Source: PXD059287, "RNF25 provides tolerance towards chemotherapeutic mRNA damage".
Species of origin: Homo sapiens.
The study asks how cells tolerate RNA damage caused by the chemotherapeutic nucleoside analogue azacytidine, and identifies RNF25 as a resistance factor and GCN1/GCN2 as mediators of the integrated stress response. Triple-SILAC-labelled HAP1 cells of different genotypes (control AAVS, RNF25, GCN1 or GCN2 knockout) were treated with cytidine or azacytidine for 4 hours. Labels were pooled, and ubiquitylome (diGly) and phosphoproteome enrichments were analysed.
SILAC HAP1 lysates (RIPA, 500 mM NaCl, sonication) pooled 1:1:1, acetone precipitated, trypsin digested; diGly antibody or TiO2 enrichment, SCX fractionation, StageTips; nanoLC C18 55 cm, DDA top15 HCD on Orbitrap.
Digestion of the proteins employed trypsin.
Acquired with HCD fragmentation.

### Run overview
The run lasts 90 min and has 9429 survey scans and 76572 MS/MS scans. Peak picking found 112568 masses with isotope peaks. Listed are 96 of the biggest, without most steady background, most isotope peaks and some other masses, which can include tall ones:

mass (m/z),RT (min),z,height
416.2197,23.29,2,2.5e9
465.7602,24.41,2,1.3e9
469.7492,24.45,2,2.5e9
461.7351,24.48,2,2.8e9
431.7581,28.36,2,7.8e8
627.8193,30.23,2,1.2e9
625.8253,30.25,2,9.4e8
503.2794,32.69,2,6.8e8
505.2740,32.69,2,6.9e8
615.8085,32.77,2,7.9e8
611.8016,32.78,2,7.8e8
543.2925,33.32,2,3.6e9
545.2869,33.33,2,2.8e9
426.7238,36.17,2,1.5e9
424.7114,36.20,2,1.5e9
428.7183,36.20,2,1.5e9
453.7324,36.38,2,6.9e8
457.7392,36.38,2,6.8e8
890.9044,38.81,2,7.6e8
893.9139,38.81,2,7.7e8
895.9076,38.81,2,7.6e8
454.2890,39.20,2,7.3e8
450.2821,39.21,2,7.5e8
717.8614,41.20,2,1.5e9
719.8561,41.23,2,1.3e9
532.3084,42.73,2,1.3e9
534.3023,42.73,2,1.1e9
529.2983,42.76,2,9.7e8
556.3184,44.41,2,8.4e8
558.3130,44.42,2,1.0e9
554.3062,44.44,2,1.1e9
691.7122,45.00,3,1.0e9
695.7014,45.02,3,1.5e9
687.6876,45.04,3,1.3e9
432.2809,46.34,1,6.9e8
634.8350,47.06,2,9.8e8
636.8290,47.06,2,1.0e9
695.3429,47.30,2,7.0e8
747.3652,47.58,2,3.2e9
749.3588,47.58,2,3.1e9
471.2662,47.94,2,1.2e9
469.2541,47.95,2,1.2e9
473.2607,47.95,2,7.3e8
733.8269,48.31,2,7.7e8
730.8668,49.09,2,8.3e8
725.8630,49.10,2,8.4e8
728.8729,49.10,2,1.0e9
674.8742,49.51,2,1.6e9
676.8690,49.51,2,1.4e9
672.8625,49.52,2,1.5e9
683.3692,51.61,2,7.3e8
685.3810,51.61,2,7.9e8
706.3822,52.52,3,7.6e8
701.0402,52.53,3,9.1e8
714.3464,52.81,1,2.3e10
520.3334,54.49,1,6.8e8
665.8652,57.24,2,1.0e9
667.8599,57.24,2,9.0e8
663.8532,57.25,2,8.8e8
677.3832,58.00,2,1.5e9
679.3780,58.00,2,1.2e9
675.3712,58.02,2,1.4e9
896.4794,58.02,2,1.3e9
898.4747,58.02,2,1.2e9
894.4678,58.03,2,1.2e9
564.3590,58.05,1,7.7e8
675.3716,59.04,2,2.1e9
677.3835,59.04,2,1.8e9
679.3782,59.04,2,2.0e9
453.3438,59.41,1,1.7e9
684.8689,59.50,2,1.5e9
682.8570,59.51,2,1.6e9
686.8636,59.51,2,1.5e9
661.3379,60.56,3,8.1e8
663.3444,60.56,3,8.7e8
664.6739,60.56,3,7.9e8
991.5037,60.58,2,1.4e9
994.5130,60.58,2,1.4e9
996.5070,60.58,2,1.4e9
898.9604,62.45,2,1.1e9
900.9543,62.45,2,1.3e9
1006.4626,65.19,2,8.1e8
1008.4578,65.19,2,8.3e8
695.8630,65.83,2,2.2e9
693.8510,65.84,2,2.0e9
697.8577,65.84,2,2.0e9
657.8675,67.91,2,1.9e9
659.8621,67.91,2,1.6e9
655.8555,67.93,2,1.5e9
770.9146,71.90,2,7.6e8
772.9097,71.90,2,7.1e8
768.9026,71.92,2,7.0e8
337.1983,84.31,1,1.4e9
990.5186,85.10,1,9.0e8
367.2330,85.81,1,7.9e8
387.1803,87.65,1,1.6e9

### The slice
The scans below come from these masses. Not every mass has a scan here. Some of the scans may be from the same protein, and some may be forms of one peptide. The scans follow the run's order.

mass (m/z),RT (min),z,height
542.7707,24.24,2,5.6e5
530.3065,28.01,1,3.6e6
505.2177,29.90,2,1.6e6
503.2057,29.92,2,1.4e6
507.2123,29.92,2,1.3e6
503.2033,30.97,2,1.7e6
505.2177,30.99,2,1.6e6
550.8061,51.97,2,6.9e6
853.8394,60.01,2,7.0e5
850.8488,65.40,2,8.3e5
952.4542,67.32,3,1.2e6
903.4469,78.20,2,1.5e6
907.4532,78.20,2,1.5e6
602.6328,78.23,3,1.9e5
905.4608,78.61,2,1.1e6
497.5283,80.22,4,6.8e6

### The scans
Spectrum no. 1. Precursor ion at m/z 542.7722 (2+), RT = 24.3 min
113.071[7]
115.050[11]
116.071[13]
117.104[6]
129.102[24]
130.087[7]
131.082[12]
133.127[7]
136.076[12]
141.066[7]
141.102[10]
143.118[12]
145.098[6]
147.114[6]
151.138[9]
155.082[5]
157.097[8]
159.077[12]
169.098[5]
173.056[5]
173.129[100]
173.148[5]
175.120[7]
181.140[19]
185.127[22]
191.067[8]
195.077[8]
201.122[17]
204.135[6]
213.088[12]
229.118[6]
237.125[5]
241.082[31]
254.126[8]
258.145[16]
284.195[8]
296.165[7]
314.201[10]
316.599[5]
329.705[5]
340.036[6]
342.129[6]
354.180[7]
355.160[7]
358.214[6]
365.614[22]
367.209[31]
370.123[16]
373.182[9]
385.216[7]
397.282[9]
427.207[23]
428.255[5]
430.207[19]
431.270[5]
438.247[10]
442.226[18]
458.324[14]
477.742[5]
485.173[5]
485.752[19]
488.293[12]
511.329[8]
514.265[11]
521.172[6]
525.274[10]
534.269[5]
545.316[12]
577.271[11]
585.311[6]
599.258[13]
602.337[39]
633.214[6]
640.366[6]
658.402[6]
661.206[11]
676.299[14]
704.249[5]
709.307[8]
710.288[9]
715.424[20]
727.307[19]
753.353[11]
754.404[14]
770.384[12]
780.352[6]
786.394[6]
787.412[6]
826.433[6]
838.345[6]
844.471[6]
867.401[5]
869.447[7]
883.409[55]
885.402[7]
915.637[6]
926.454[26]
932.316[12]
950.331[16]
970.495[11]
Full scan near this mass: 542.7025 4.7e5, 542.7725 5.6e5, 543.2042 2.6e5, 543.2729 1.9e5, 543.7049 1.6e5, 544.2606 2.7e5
Ions assigned: {"185.127": "y1 +R[Label:13C(6)15N(4)]", "284.195": "y2 +V", "397.282": "y3 +L", "511.329": "y4 +N", "640.366": "y5 +E", "754.404": "y6 +N", "869.447": "y7 +D", "926.454": "y8 +G", "514.265": "y9²⁺ +T", "159.077": "b2 +GT", "141.066": "b2-H2O", "131.082": "a2"}
Match: GTGDNENLVR[Label:13C(6)15N(4)] 90%
From: PHD finger protein 14 (PHF14, O94880)

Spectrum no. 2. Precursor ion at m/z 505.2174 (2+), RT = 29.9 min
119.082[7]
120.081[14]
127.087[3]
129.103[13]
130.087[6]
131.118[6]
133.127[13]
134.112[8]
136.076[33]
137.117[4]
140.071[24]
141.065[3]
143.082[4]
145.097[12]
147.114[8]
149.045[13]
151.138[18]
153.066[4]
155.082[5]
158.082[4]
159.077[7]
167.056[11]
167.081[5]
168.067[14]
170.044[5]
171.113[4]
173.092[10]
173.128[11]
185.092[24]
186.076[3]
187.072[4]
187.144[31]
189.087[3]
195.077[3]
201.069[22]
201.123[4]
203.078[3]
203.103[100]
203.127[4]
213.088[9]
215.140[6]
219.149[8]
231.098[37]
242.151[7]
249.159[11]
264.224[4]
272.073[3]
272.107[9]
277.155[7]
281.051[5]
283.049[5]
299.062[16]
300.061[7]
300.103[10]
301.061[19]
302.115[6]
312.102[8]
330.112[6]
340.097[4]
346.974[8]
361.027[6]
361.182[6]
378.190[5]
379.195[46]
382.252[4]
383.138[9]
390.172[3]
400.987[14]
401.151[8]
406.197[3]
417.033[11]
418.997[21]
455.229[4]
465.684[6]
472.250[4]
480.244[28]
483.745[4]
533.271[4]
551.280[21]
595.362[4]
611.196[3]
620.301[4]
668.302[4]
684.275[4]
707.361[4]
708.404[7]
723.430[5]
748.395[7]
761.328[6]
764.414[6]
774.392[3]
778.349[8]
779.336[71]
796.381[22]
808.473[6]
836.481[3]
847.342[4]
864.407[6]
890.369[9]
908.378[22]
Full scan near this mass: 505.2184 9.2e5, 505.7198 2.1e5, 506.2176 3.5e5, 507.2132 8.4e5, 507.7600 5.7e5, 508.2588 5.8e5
Ions assigned: {"151.138": "y1 +K[+4.0251]", "379.195": "y2 +C[+125.0477]", "480.244": "y3 +T", "551.280": "y4 +A", "779.336": "y5 +C[+125.0477]", "390.172": "y5²⁺", "908.378": "y6 +E", "231.098": "b2 +TE", "133.127": "y1-H2O", "134.112": "y1-NH3", "361.182": "y2-H2O", "533.271": "y4-H2O", "761.328": "y5-H2O", "890.369": "y6-H2O", "213.088": "b2-H2O", "203.103": "a2", "383.138": "internal-C[+125.0477]AT-H2O", "401.151": "internal-C[+125.0477]AT"}
Match: TEC[+125.0477]ATC[+125.0477]K[+4.0251] 90%
From: PHD finger protein 14 (PHF14, O94880)

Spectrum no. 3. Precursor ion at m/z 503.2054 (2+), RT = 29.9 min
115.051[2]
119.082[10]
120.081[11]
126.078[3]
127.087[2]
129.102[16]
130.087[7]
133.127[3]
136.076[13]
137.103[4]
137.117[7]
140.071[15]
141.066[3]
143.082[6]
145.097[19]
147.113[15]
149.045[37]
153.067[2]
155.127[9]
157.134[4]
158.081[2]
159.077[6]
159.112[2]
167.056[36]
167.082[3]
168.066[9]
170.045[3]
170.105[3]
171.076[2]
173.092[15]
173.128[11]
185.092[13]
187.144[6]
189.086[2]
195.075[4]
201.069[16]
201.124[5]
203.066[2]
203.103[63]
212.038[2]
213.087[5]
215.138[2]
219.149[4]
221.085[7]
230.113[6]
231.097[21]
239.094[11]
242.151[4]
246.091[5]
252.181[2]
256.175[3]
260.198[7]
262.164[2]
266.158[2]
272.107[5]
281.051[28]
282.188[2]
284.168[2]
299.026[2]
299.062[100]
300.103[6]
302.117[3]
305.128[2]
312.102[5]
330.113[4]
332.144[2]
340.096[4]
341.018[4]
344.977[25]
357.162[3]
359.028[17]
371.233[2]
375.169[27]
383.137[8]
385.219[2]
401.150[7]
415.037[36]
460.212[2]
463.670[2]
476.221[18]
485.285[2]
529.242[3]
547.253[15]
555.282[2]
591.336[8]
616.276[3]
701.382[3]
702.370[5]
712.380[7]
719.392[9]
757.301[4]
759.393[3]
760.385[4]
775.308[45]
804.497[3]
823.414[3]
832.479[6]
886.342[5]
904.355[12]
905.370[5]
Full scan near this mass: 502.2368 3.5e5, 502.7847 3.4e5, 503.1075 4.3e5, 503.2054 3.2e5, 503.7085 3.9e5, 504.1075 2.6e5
Against scan 2, this peptide measures about 4.02 Da lighter. Shared peaks include scan 2's b2. Shifted by that mass: scan 2's y1 to 147.113, y2 to 375.169, y3 to 476.221, y4 to 547.253, y5 to 775.308.
Ions assigned: {"147.113": "y1 +K", "375.169": "y2 +C[+125.0477]", "476.221": "y3 +T", "547.253": "y4 +A", "775.308": "y5 +C[+125.0477]", "904.355": "y6 +E", "231.097": "b2 +TE", "129.102": "y1-H2O", "130.087": "y1-NH3", "529.242": "y4-H2O", "757.301": "y5-H2O", "886.342": "y6-H2O", "213.087": "b2-H2O", "203.103": "a2", "383.137": "internal-C[+125.0477]AT-H2O", "401.150": "internal-C[+125.0477]AT"}
Match: TEC[+125.0477]ATC[+125.0477]K 90%
From: PHD finger protein 14 (PHF14, O94880)

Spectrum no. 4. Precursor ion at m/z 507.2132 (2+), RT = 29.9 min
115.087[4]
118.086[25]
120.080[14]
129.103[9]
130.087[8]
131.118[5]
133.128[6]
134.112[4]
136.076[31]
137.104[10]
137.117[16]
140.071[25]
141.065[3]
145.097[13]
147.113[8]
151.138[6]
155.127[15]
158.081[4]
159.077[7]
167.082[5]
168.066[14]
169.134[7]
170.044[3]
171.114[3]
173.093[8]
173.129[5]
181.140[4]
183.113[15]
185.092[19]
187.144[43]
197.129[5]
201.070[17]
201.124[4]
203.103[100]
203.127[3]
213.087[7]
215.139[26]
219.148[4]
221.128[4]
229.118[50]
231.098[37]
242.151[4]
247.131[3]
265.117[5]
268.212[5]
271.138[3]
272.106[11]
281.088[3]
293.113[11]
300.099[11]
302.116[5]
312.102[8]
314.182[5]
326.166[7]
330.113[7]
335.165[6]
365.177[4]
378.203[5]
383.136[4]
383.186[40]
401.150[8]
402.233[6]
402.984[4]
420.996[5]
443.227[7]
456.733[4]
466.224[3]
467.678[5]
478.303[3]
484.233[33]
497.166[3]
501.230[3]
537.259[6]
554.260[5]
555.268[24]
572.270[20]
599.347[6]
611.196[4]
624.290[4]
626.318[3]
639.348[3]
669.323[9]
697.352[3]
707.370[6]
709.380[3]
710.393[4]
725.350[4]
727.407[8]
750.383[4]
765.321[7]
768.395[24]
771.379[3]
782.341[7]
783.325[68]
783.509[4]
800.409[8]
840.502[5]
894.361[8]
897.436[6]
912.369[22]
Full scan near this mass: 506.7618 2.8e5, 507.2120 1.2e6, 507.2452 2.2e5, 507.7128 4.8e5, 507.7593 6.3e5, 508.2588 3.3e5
Relative to scan 3, the neutral mass is about 8.02 Da heavier. Recurring here: scan 3's b2. Moved by the same mass: that scan's y1 to 155.127, y2 to 383.186, y3 to 484.233, y4 to 555.268, y5 to 783.325.
Ions assigned: {"155.127": "y1 +K[+8.0142]", "383.186": "y2 +C[+125.0477]", "484.233": "y3 +T", "555.268": "y4 +A", "783.325": "y5 +C[+125.0477]", "912.369": "y6 +E", "231.098": "b2 +TE", "137.117": "y1-H2O", "365.177": "y2-H2O", "466.224": "y3-H2O", "537.259": "y4-H2O", "765.321": "y5-H2O", "894.361": "y6-H2O", "213.087": "b2-H2O", "203.103": "a2", "383.136": "internal-C[+125.0477]AT-H2O", "401.150": "internal-C[+125.0477]AT"}
Match: TEC[+125.0477]ATC[+125.0477]K[+8.0142] 90%
From: PHD finger protein 14 (PHF14, O94880)

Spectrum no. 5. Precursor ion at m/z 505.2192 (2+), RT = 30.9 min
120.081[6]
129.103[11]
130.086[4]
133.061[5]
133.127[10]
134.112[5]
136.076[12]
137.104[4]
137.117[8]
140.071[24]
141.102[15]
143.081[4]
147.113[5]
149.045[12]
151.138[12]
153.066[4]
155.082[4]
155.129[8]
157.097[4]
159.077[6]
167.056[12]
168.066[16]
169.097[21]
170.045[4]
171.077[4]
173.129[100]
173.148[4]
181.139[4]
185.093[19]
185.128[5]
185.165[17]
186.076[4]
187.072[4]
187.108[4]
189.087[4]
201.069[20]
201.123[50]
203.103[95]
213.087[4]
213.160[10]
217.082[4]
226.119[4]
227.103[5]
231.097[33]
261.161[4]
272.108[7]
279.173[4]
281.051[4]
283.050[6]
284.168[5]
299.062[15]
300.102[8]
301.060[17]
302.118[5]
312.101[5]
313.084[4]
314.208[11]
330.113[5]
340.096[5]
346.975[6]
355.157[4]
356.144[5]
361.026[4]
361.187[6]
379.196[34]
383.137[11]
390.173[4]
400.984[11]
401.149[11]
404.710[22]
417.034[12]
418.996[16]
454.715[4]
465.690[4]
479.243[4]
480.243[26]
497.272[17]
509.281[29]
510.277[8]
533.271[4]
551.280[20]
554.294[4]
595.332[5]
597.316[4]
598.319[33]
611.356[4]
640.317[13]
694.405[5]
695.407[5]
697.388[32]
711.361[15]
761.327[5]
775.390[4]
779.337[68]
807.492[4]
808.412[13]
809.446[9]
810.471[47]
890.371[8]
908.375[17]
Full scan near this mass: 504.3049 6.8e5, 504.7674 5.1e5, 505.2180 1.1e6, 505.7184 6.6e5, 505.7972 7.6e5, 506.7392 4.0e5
The same precursor as scan 2. The peaks in common include that scan's b2, y1, y2, y3, y4, y5, y5²⁺ and y6.
Ions assigned: {"151.138": "y1 +K[+4.0251]", "379.196": "y2 +C[+125.0477]", "480.243": "y3 +T", "551.280": "y4 +A", "779.337": "y5 +C[+125.0477]", "390.173": "y5²⁺", "908.375": "y6 +E", "231.097": "b2 +TE", "133.127": "y1-H2O", "134.112": "y1-NH3", "361.187": "y2-H2O", "533.271": "y4-H2O", "761.327": "y5-H2O", "890.371": "y6-H2O", "213.087": "b2-H2O", "203.103": "a2", "383.137": "internal-C[+125.0477]AT-H2O", "401.149": "internal-C[+125.0477]AT"}
Match: TEC[+125.0477]ATC[+125.0477]K[+4.0251] 90%
From: PHD finger protein 14 (PHF14, O94880)

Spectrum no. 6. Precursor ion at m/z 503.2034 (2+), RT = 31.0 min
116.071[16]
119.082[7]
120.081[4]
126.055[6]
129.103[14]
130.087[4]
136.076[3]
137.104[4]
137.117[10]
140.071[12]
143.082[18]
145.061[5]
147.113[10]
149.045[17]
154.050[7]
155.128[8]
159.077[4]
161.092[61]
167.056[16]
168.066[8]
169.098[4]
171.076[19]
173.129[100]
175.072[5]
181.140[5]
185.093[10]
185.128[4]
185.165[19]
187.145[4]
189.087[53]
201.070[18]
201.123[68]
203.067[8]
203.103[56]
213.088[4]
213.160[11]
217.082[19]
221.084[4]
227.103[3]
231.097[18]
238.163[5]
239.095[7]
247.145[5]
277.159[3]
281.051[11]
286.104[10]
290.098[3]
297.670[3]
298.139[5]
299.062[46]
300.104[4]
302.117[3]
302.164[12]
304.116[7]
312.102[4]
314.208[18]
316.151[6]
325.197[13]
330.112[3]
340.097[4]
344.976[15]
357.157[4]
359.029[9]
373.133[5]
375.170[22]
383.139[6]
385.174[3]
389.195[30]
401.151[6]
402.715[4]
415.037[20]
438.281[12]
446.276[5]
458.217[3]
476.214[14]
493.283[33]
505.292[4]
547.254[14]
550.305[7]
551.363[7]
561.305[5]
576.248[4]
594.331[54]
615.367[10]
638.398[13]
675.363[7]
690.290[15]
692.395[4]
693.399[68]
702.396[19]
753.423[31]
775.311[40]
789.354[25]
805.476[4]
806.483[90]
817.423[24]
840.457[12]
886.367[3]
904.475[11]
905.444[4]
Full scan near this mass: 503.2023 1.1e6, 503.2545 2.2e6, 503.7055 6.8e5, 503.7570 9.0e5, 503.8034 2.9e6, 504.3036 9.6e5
Same precursor as scan 3. Shared peaks include scan 3's b2, y1, y2, y3, y4 and y5.
Ions assigned: {"147.113": "y1 +K", "375.170": "y2 +C[+125.0477]", "476.214": "y3 +T", "547.254": "y4 +A", "775.311": "y5 +C[+125.0477]", "231.097": "b2 +TE", "129.103": "y1-H2O", "130.087": "y1-NH3", "357.157": "y2-H2O", "213.088": "b2-H2O", "203.103": "a2"}
Match: TEC[+125.0477]ATC[+125.0477]K 90%
From: PHD finger protein 14 (PHF14, O94880)

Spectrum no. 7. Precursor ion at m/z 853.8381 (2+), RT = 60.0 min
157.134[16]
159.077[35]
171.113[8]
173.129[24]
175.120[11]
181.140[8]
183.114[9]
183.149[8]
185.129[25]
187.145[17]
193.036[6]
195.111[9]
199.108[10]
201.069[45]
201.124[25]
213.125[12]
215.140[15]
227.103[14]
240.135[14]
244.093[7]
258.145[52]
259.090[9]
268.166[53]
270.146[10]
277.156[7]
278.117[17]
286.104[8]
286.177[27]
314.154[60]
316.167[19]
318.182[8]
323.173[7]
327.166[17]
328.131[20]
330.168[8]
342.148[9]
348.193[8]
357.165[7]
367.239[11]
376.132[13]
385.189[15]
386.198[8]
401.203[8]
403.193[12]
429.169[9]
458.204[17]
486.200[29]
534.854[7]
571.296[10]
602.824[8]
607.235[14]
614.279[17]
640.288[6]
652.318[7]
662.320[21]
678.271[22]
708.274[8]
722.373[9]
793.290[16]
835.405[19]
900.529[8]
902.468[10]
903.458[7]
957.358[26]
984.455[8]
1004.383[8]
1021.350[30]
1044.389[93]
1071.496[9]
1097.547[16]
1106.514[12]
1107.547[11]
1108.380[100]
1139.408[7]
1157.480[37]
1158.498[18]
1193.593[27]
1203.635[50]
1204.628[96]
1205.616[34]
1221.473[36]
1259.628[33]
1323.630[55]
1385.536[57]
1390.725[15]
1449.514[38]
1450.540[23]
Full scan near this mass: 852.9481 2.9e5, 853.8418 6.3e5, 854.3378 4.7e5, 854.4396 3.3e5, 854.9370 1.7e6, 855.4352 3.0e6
Ions assigned: {"175.120": "y1 +R", "607.235": "y4 +GM[+15.9949]C[+125.0477]", "678.271": "y5 +A", "793.290": "y6 +D", "1021.350": "y7 +C[+125.0477]", "1108.380": "y8 +S", "1221.473": "y9 +I", "1449.514": "y10 +C[+125.0477]", "159.077": "b2 +TG", "258.145": "b3 +V", "486.200": "b4 +C[+125.0477]", "1157.480": "b10", "957.358": "y7-CH4SO", "1044.389": "y8-CH4SO", "1385.536": "y10-CH4SO", "240.135": "b3-H2O", "458.204": "a4", "244.093": "internal-DAG"}
Match: TGVC[+125.0477]ISC[+125.0477]DAGM[+15.9949]C[+125.0477]R 90%
From: PHD finger protein 14 (PHF14, O94880)

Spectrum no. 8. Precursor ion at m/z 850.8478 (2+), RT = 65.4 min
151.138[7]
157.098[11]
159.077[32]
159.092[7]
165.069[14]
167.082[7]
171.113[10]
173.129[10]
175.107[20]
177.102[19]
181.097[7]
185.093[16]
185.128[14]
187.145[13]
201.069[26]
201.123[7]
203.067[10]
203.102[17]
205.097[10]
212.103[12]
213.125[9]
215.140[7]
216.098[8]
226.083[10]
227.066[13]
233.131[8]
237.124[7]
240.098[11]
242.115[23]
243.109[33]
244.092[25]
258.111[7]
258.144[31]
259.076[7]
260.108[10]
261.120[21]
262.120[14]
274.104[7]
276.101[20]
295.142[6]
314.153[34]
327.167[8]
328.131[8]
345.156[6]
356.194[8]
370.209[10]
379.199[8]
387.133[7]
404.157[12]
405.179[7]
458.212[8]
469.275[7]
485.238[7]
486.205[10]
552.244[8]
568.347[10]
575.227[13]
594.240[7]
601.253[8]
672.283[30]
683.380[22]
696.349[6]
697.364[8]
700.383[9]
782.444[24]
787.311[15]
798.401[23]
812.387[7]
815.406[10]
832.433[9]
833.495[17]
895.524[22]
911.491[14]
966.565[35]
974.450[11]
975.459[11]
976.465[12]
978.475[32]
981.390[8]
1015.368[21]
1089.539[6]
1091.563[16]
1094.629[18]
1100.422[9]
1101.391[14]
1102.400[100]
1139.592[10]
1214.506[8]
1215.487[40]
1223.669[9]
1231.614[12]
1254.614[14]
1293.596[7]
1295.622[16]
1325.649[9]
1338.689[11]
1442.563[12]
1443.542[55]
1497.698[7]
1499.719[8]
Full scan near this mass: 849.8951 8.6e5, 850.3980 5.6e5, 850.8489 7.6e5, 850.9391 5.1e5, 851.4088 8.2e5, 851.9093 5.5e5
Compared with scan 7, the neutral mass is about 5.98 Da lighter. Recurring here: scan 7's b2, b3 and b4. Moved by the same mass: scan 7's y4 to 601.253, y5 to 672.283, y6 to 787.311, y7 to 1015.368, y8 to 1102.400.
Ions assigned: {"185.128": "y1 +R[+10.0083]", "601.253": "y4 +GMC[+125.0477]", "672.283": "y5 +A", "787.311": "y6 +D", "1015.368": "y7 +C[+125.0477]", "1102.400": "y8 +S", "1215.487": "y9 +I", "1443.542": "y10 +C[+125.0477]", "159.077": "b2 +TG", "258.144": "b3 +V", "486.205": "b4 +C[+125.0477]", "244.092": "internal-DAG", "260.108": "internal-AGM"}
Match: TGVC[+125.0477]ISC[+125.0477]DAGMC[+125.0477]R[+10.0083] 90%
From: PHD finger protein 14 (PHF14, O94880)

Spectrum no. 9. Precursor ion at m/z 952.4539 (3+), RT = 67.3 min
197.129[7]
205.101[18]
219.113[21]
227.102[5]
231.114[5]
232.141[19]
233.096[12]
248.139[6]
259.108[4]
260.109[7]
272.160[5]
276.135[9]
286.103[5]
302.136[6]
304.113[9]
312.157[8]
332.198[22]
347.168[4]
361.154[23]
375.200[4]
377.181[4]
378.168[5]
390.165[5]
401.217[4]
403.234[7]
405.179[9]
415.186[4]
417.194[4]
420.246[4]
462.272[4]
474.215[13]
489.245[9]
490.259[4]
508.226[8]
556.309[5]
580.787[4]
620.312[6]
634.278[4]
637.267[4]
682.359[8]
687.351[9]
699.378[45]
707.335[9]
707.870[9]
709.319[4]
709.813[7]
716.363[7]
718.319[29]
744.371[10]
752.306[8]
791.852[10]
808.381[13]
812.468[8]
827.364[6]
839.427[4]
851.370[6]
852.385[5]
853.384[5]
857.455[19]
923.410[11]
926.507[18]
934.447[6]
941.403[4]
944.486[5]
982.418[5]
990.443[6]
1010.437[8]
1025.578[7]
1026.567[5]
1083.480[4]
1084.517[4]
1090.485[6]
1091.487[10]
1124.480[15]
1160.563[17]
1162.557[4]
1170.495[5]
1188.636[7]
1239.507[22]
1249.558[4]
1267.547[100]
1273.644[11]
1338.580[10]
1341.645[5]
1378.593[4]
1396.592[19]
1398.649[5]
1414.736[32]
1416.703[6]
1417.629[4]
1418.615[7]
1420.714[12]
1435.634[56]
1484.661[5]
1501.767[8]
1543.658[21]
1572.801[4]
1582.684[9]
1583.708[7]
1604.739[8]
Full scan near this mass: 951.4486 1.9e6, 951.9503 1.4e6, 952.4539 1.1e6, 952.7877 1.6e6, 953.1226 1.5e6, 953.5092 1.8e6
Ions assigned: {"232.141": "y2 +GR", "347.168": "y3 +D", "707.335": "y7", "808.381": "y8 +T", "923.410": "y9 +D", "1010.437": "y10 +S", "1124.480": "y11 +N", "1239.507": "y12 +D", "1338.580": "y13 +V", "1435.634": "y14 +P", "718.319": "y14²⁺", "1582.684": "y15 +F", "791.852": "y15²⁺", "556.309": "b4", "687.351": "b5 +M", "744.371": "b6 +G", "857.455": "b7 +I", "944.486": "b8 +S", "1160.563": "b10 +TD", "580.787": "b10²⁺", "1273.644": "b11 +I", "1420.714": "b12 +F", "1417.629": "y14-H2O", "1418.615": "y14-NH3", "709.319": "y14-H2O²⁺", "709.813": "y14-NH3²⁺", "286.103": "internal-STD-H2O", "302.136": "internal-SVD", "304.113": "internal-STD", "312.157": "internal-PVD"}
Match: K[GG]AELMGISTDIFPVDNSDTSSSVDGR 99%
From: PHD finger protein 14 (PHF14, O94880)
Probably co-isolated: AFLASPEYVNLPINGNGK [z=2] - b2 219.113, b3 332.198, y4 375.200, b4 403.234, y5 489.245, y7 699.378, b7 716.363, y8 812.468, y9 926.507, y10 1025.578, y11 1188.636, y13 1414.736, y14 1501.767, y15 1572.801

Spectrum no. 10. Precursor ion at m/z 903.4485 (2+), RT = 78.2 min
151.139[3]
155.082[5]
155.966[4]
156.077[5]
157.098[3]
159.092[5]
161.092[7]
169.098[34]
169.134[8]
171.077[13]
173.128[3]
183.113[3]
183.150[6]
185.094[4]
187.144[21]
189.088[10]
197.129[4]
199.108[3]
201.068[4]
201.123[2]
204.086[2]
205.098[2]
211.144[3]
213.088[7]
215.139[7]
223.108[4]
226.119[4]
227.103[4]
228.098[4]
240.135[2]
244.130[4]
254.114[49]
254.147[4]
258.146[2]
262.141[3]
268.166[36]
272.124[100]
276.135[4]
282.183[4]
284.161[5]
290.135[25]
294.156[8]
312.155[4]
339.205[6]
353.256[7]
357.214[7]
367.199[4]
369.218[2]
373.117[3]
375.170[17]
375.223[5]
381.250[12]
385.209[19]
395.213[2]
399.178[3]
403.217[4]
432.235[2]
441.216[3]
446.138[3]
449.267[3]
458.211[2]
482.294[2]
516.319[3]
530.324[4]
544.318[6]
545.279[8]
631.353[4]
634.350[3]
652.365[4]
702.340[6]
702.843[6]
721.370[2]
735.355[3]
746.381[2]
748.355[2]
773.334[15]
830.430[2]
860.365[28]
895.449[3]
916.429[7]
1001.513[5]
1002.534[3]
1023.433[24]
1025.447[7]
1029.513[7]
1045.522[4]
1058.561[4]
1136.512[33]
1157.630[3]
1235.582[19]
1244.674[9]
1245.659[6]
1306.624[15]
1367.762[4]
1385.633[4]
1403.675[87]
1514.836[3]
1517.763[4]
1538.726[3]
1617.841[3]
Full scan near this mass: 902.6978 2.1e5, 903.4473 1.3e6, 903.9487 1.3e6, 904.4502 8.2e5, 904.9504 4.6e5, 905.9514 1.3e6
Ions assigned: {"375.170": "y2 +C[+125.0477]K", "545.279": "y4 +GI", "773.334": "y5 +C[+125.0477]", "860.365": "y6 +S", "1023.433": "y7 +Y", "1136.512": "y8 +L", "1235.582": "y9 +V", "1306.624": "y10 +A", "1403.675": "y11 +P", "702.340": "y11²⁺", "189.088": "b2 +TS", "290.135": "b3 +T", "403.217": "b4 +L", "171.077": "b2-H2O", "272.124": "b3-H2O", "385.209": "b4-H2O", "652.365": "b7-H2O", "161.092": "a2", "262.141": "a3", "375.223": "a4", "169.098": "internal-PA", "183.150": "internal-LP-CO", "187.144": "internal-TL-CO", "197.129": "internal-TL-H2O", "211.144": "internal-LP", "215.139": "internal-TL", "268.166": "internal-PAV", "282.183": "internal-LPA", "373.117": "internal-SC[+125.0477]G", "381.250": "internal-LPAV", "544.318": "internal-PAVLY", "702.843": "y11²⁺+i"}
Match: TSTLPAVLYSC[+125.0477]GIC[+125.0477]K 90%
From: PHD finger protein 14 (PHF14, O94880)

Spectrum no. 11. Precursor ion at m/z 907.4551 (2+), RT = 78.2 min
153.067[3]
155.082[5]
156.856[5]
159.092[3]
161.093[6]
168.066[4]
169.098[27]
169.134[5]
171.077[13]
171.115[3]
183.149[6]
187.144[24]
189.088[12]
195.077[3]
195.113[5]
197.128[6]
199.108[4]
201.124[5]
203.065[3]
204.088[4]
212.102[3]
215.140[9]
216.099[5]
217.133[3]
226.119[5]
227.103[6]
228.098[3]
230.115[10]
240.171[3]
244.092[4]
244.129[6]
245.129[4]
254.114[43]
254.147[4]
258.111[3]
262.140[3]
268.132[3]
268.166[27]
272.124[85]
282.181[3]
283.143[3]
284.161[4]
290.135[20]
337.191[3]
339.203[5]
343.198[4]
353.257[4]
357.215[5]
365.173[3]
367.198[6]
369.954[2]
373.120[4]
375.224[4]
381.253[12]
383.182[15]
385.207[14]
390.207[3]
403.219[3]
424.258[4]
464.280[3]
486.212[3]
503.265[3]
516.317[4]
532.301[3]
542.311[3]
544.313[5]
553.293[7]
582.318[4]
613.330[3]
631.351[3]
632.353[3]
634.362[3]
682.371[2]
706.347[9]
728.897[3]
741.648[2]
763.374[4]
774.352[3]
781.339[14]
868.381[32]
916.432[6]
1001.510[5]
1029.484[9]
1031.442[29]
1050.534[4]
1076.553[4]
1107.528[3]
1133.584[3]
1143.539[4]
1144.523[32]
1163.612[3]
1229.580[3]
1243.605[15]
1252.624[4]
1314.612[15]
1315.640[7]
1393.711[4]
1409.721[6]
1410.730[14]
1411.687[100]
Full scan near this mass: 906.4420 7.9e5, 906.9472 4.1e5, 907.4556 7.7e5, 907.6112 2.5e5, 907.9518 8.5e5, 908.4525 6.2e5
Compared with scan 10, this peptide measures about 8.01 Da heavier. Recurring here: that scan's b2, b3 and b4. Shifted by that mass: scan 10's y2 to 383.182, y4 to 553.293, y5 to 781.339, y6 to 868.381, y7 to 1031.442.
Ions assigned: {"383.182": "y2 +C[+125.0477]K[+8.0142]", "553.293": "y4 +GI", "781.339": "y5 +C[+125.0477]", "868.381": "y6 +S", "1031.442": "y7 +Y", "1144.523": "y8 +L", "1243.605": "y9 +V", "1314.612": "y10 +A", "1411.687": "y11 +P", "706.347": "y11²⁺", "189.088": "b2 +TS", "290.135": "b3 +T", "403.219": "b4 +L", "365.173": "y2-H2O", "171.077": "b2-H2O", "272.124": "b3-H2O", "385.207": "b4-H2O", "161.093": "a2", "262.140": "a3", "375.224": "a4", "169.098": "internal-PA", "171.115": "internal-AV", "187.144": "internal-TL-CO", "197.128": "internal-TL-H2O", "215.140": "internal-TL", "268.166": "internal-PAV", "282.181": "internal-LPA", "373.120": "internal-SC[+125.0477]G", "381.253": "internal-LPAV", "544.313": "internal-PAVLY", "631.351": "internal-PAVLYS"}
Match: TSTLPAVLYSC[+125.0477]GIC[+125.0477]K[+8.0142] 90%
From: PHD finger protein 14 (PHF14, O94880)

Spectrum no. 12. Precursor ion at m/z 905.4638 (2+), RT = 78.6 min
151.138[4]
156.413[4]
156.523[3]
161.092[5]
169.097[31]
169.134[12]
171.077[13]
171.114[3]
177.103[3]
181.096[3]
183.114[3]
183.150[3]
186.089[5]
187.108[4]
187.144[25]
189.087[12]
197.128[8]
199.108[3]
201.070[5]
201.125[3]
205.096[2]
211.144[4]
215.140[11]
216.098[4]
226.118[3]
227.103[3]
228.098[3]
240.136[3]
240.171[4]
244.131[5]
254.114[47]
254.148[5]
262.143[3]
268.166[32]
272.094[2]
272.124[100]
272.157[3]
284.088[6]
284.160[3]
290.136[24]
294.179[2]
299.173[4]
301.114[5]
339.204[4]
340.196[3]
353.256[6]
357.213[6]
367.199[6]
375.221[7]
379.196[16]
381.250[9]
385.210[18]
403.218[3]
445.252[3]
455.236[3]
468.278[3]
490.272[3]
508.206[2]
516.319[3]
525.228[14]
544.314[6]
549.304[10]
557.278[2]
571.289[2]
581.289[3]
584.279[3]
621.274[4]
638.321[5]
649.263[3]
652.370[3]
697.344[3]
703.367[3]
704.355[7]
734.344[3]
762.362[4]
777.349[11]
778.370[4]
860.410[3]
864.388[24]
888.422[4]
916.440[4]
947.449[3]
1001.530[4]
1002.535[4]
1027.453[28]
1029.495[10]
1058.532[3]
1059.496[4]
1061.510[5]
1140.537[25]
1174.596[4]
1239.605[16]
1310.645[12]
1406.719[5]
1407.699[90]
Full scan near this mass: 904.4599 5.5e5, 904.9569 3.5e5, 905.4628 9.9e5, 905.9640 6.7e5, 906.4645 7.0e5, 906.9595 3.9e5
Compared with scan 10, this peptide measures about 4.03 Da heavier. Shared peaks include scan 10's b2, b3 and b4. Shifted by that mass: that scan's y2 to 379.196, y4 to 549.304, y5 to 777.349, y6 to 864.388, y7 to 1027.453.
Ions assigned: {"151.138": "y1 +K[+4.0251]", "379.196": "y2 +C[+125.0477]", "549.304": "y4 +GI", "777.349": "y5 +C[+125.0477]", "864.388": "y6 +S", "1027.453": "y7 +Y", "1140.537": "y8 +L", "1239.605": "y9 +V", "1310.645": "y10 +A", "1407.699": "y11 +P", "704.355": "y11²⁺", "189.087": "b2 +TS", "290.136": "b3 +T", "403.218": "b4 +L", "171.077": "b2-H2O", "272.124": "b3-H2O", "385.210": "b4-H2O", "652.370": "b7-H2O", "161.092": "a2", "262.143": "a3", "375.221": "a4", "169.097": "internal-PA", "171.114": "internal-AV", "183.150": "internal-LP-CO", "187.144": "internal-TL-CO", "197.128": "internal-TL-H2O", "211.144": "internal-LP", "215.140": "internal-TL", "268.166": "internal-PAV", "381.250": "internal-LPAV", "544.314": "internal-PAVLY"}
Match: TSTLPAVLYSC[+125.0477]GIC[+125.0477]K[+4.0251] 90%
From: PHD finger protein 14 (PHF14, O94880)

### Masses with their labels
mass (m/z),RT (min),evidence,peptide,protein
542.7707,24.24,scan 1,GTGDNENLVR[Label:13C(6)15N(4)],PHF14
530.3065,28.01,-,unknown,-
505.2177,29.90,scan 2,TEC[+125.0477]ATC[+125.0477]K[+4.0251],PHF14
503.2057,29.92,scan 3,TEC[+125.0477]ATC[+125.0477]K,PHF14
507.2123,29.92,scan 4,TEC[+125.0477]ATC[+125.0477]K[+8.0142],PHF14
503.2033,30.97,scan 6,TEC[+125.0477]ATC[+125.0477]K,PHF14
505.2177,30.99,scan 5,TEC[+125.0477]ATC[+125.0477]K[+4.0251],PHF14
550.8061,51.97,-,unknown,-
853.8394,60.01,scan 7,TGVC[+125.0477]ISC[+125.0477]DAGM[+15.9949]C[+125.0477]R,PHF14
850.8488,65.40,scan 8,TGVC[+125.0477]ISC[+125.0477]DAGMC[+125.0477]R[+10.0083],PHF14
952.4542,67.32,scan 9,K[GG]AELMGISTDIFPVDNSDTSSSVDGR,PHF14
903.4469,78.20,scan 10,TSTLPAVLYSC[+125.0477]GIC[+125.0477]K,PHF14
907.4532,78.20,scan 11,TSTLPAVLYSC[+125.0477]GIC[+125.0477]K[+8.0142],PHF14
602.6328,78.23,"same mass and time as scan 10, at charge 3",TSTLPAVLYSC[+125.0477]GIC[+125.0477]K,PHF14
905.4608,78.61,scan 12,TSTLPAVLYSC[+125.0477]GIC[+125.0477]K[+4.0251],PHF14
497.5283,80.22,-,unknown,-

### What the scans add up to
- Scans 1, 2, 3, 4, 5, 6, 7, 8, 9, 10, 11 and 12: 5 peptides of PHD finger protein 14 (PHF14, O94880). These scans cover residues 452-464, 582-607, 718-732 and 869-885 of its 948 residues.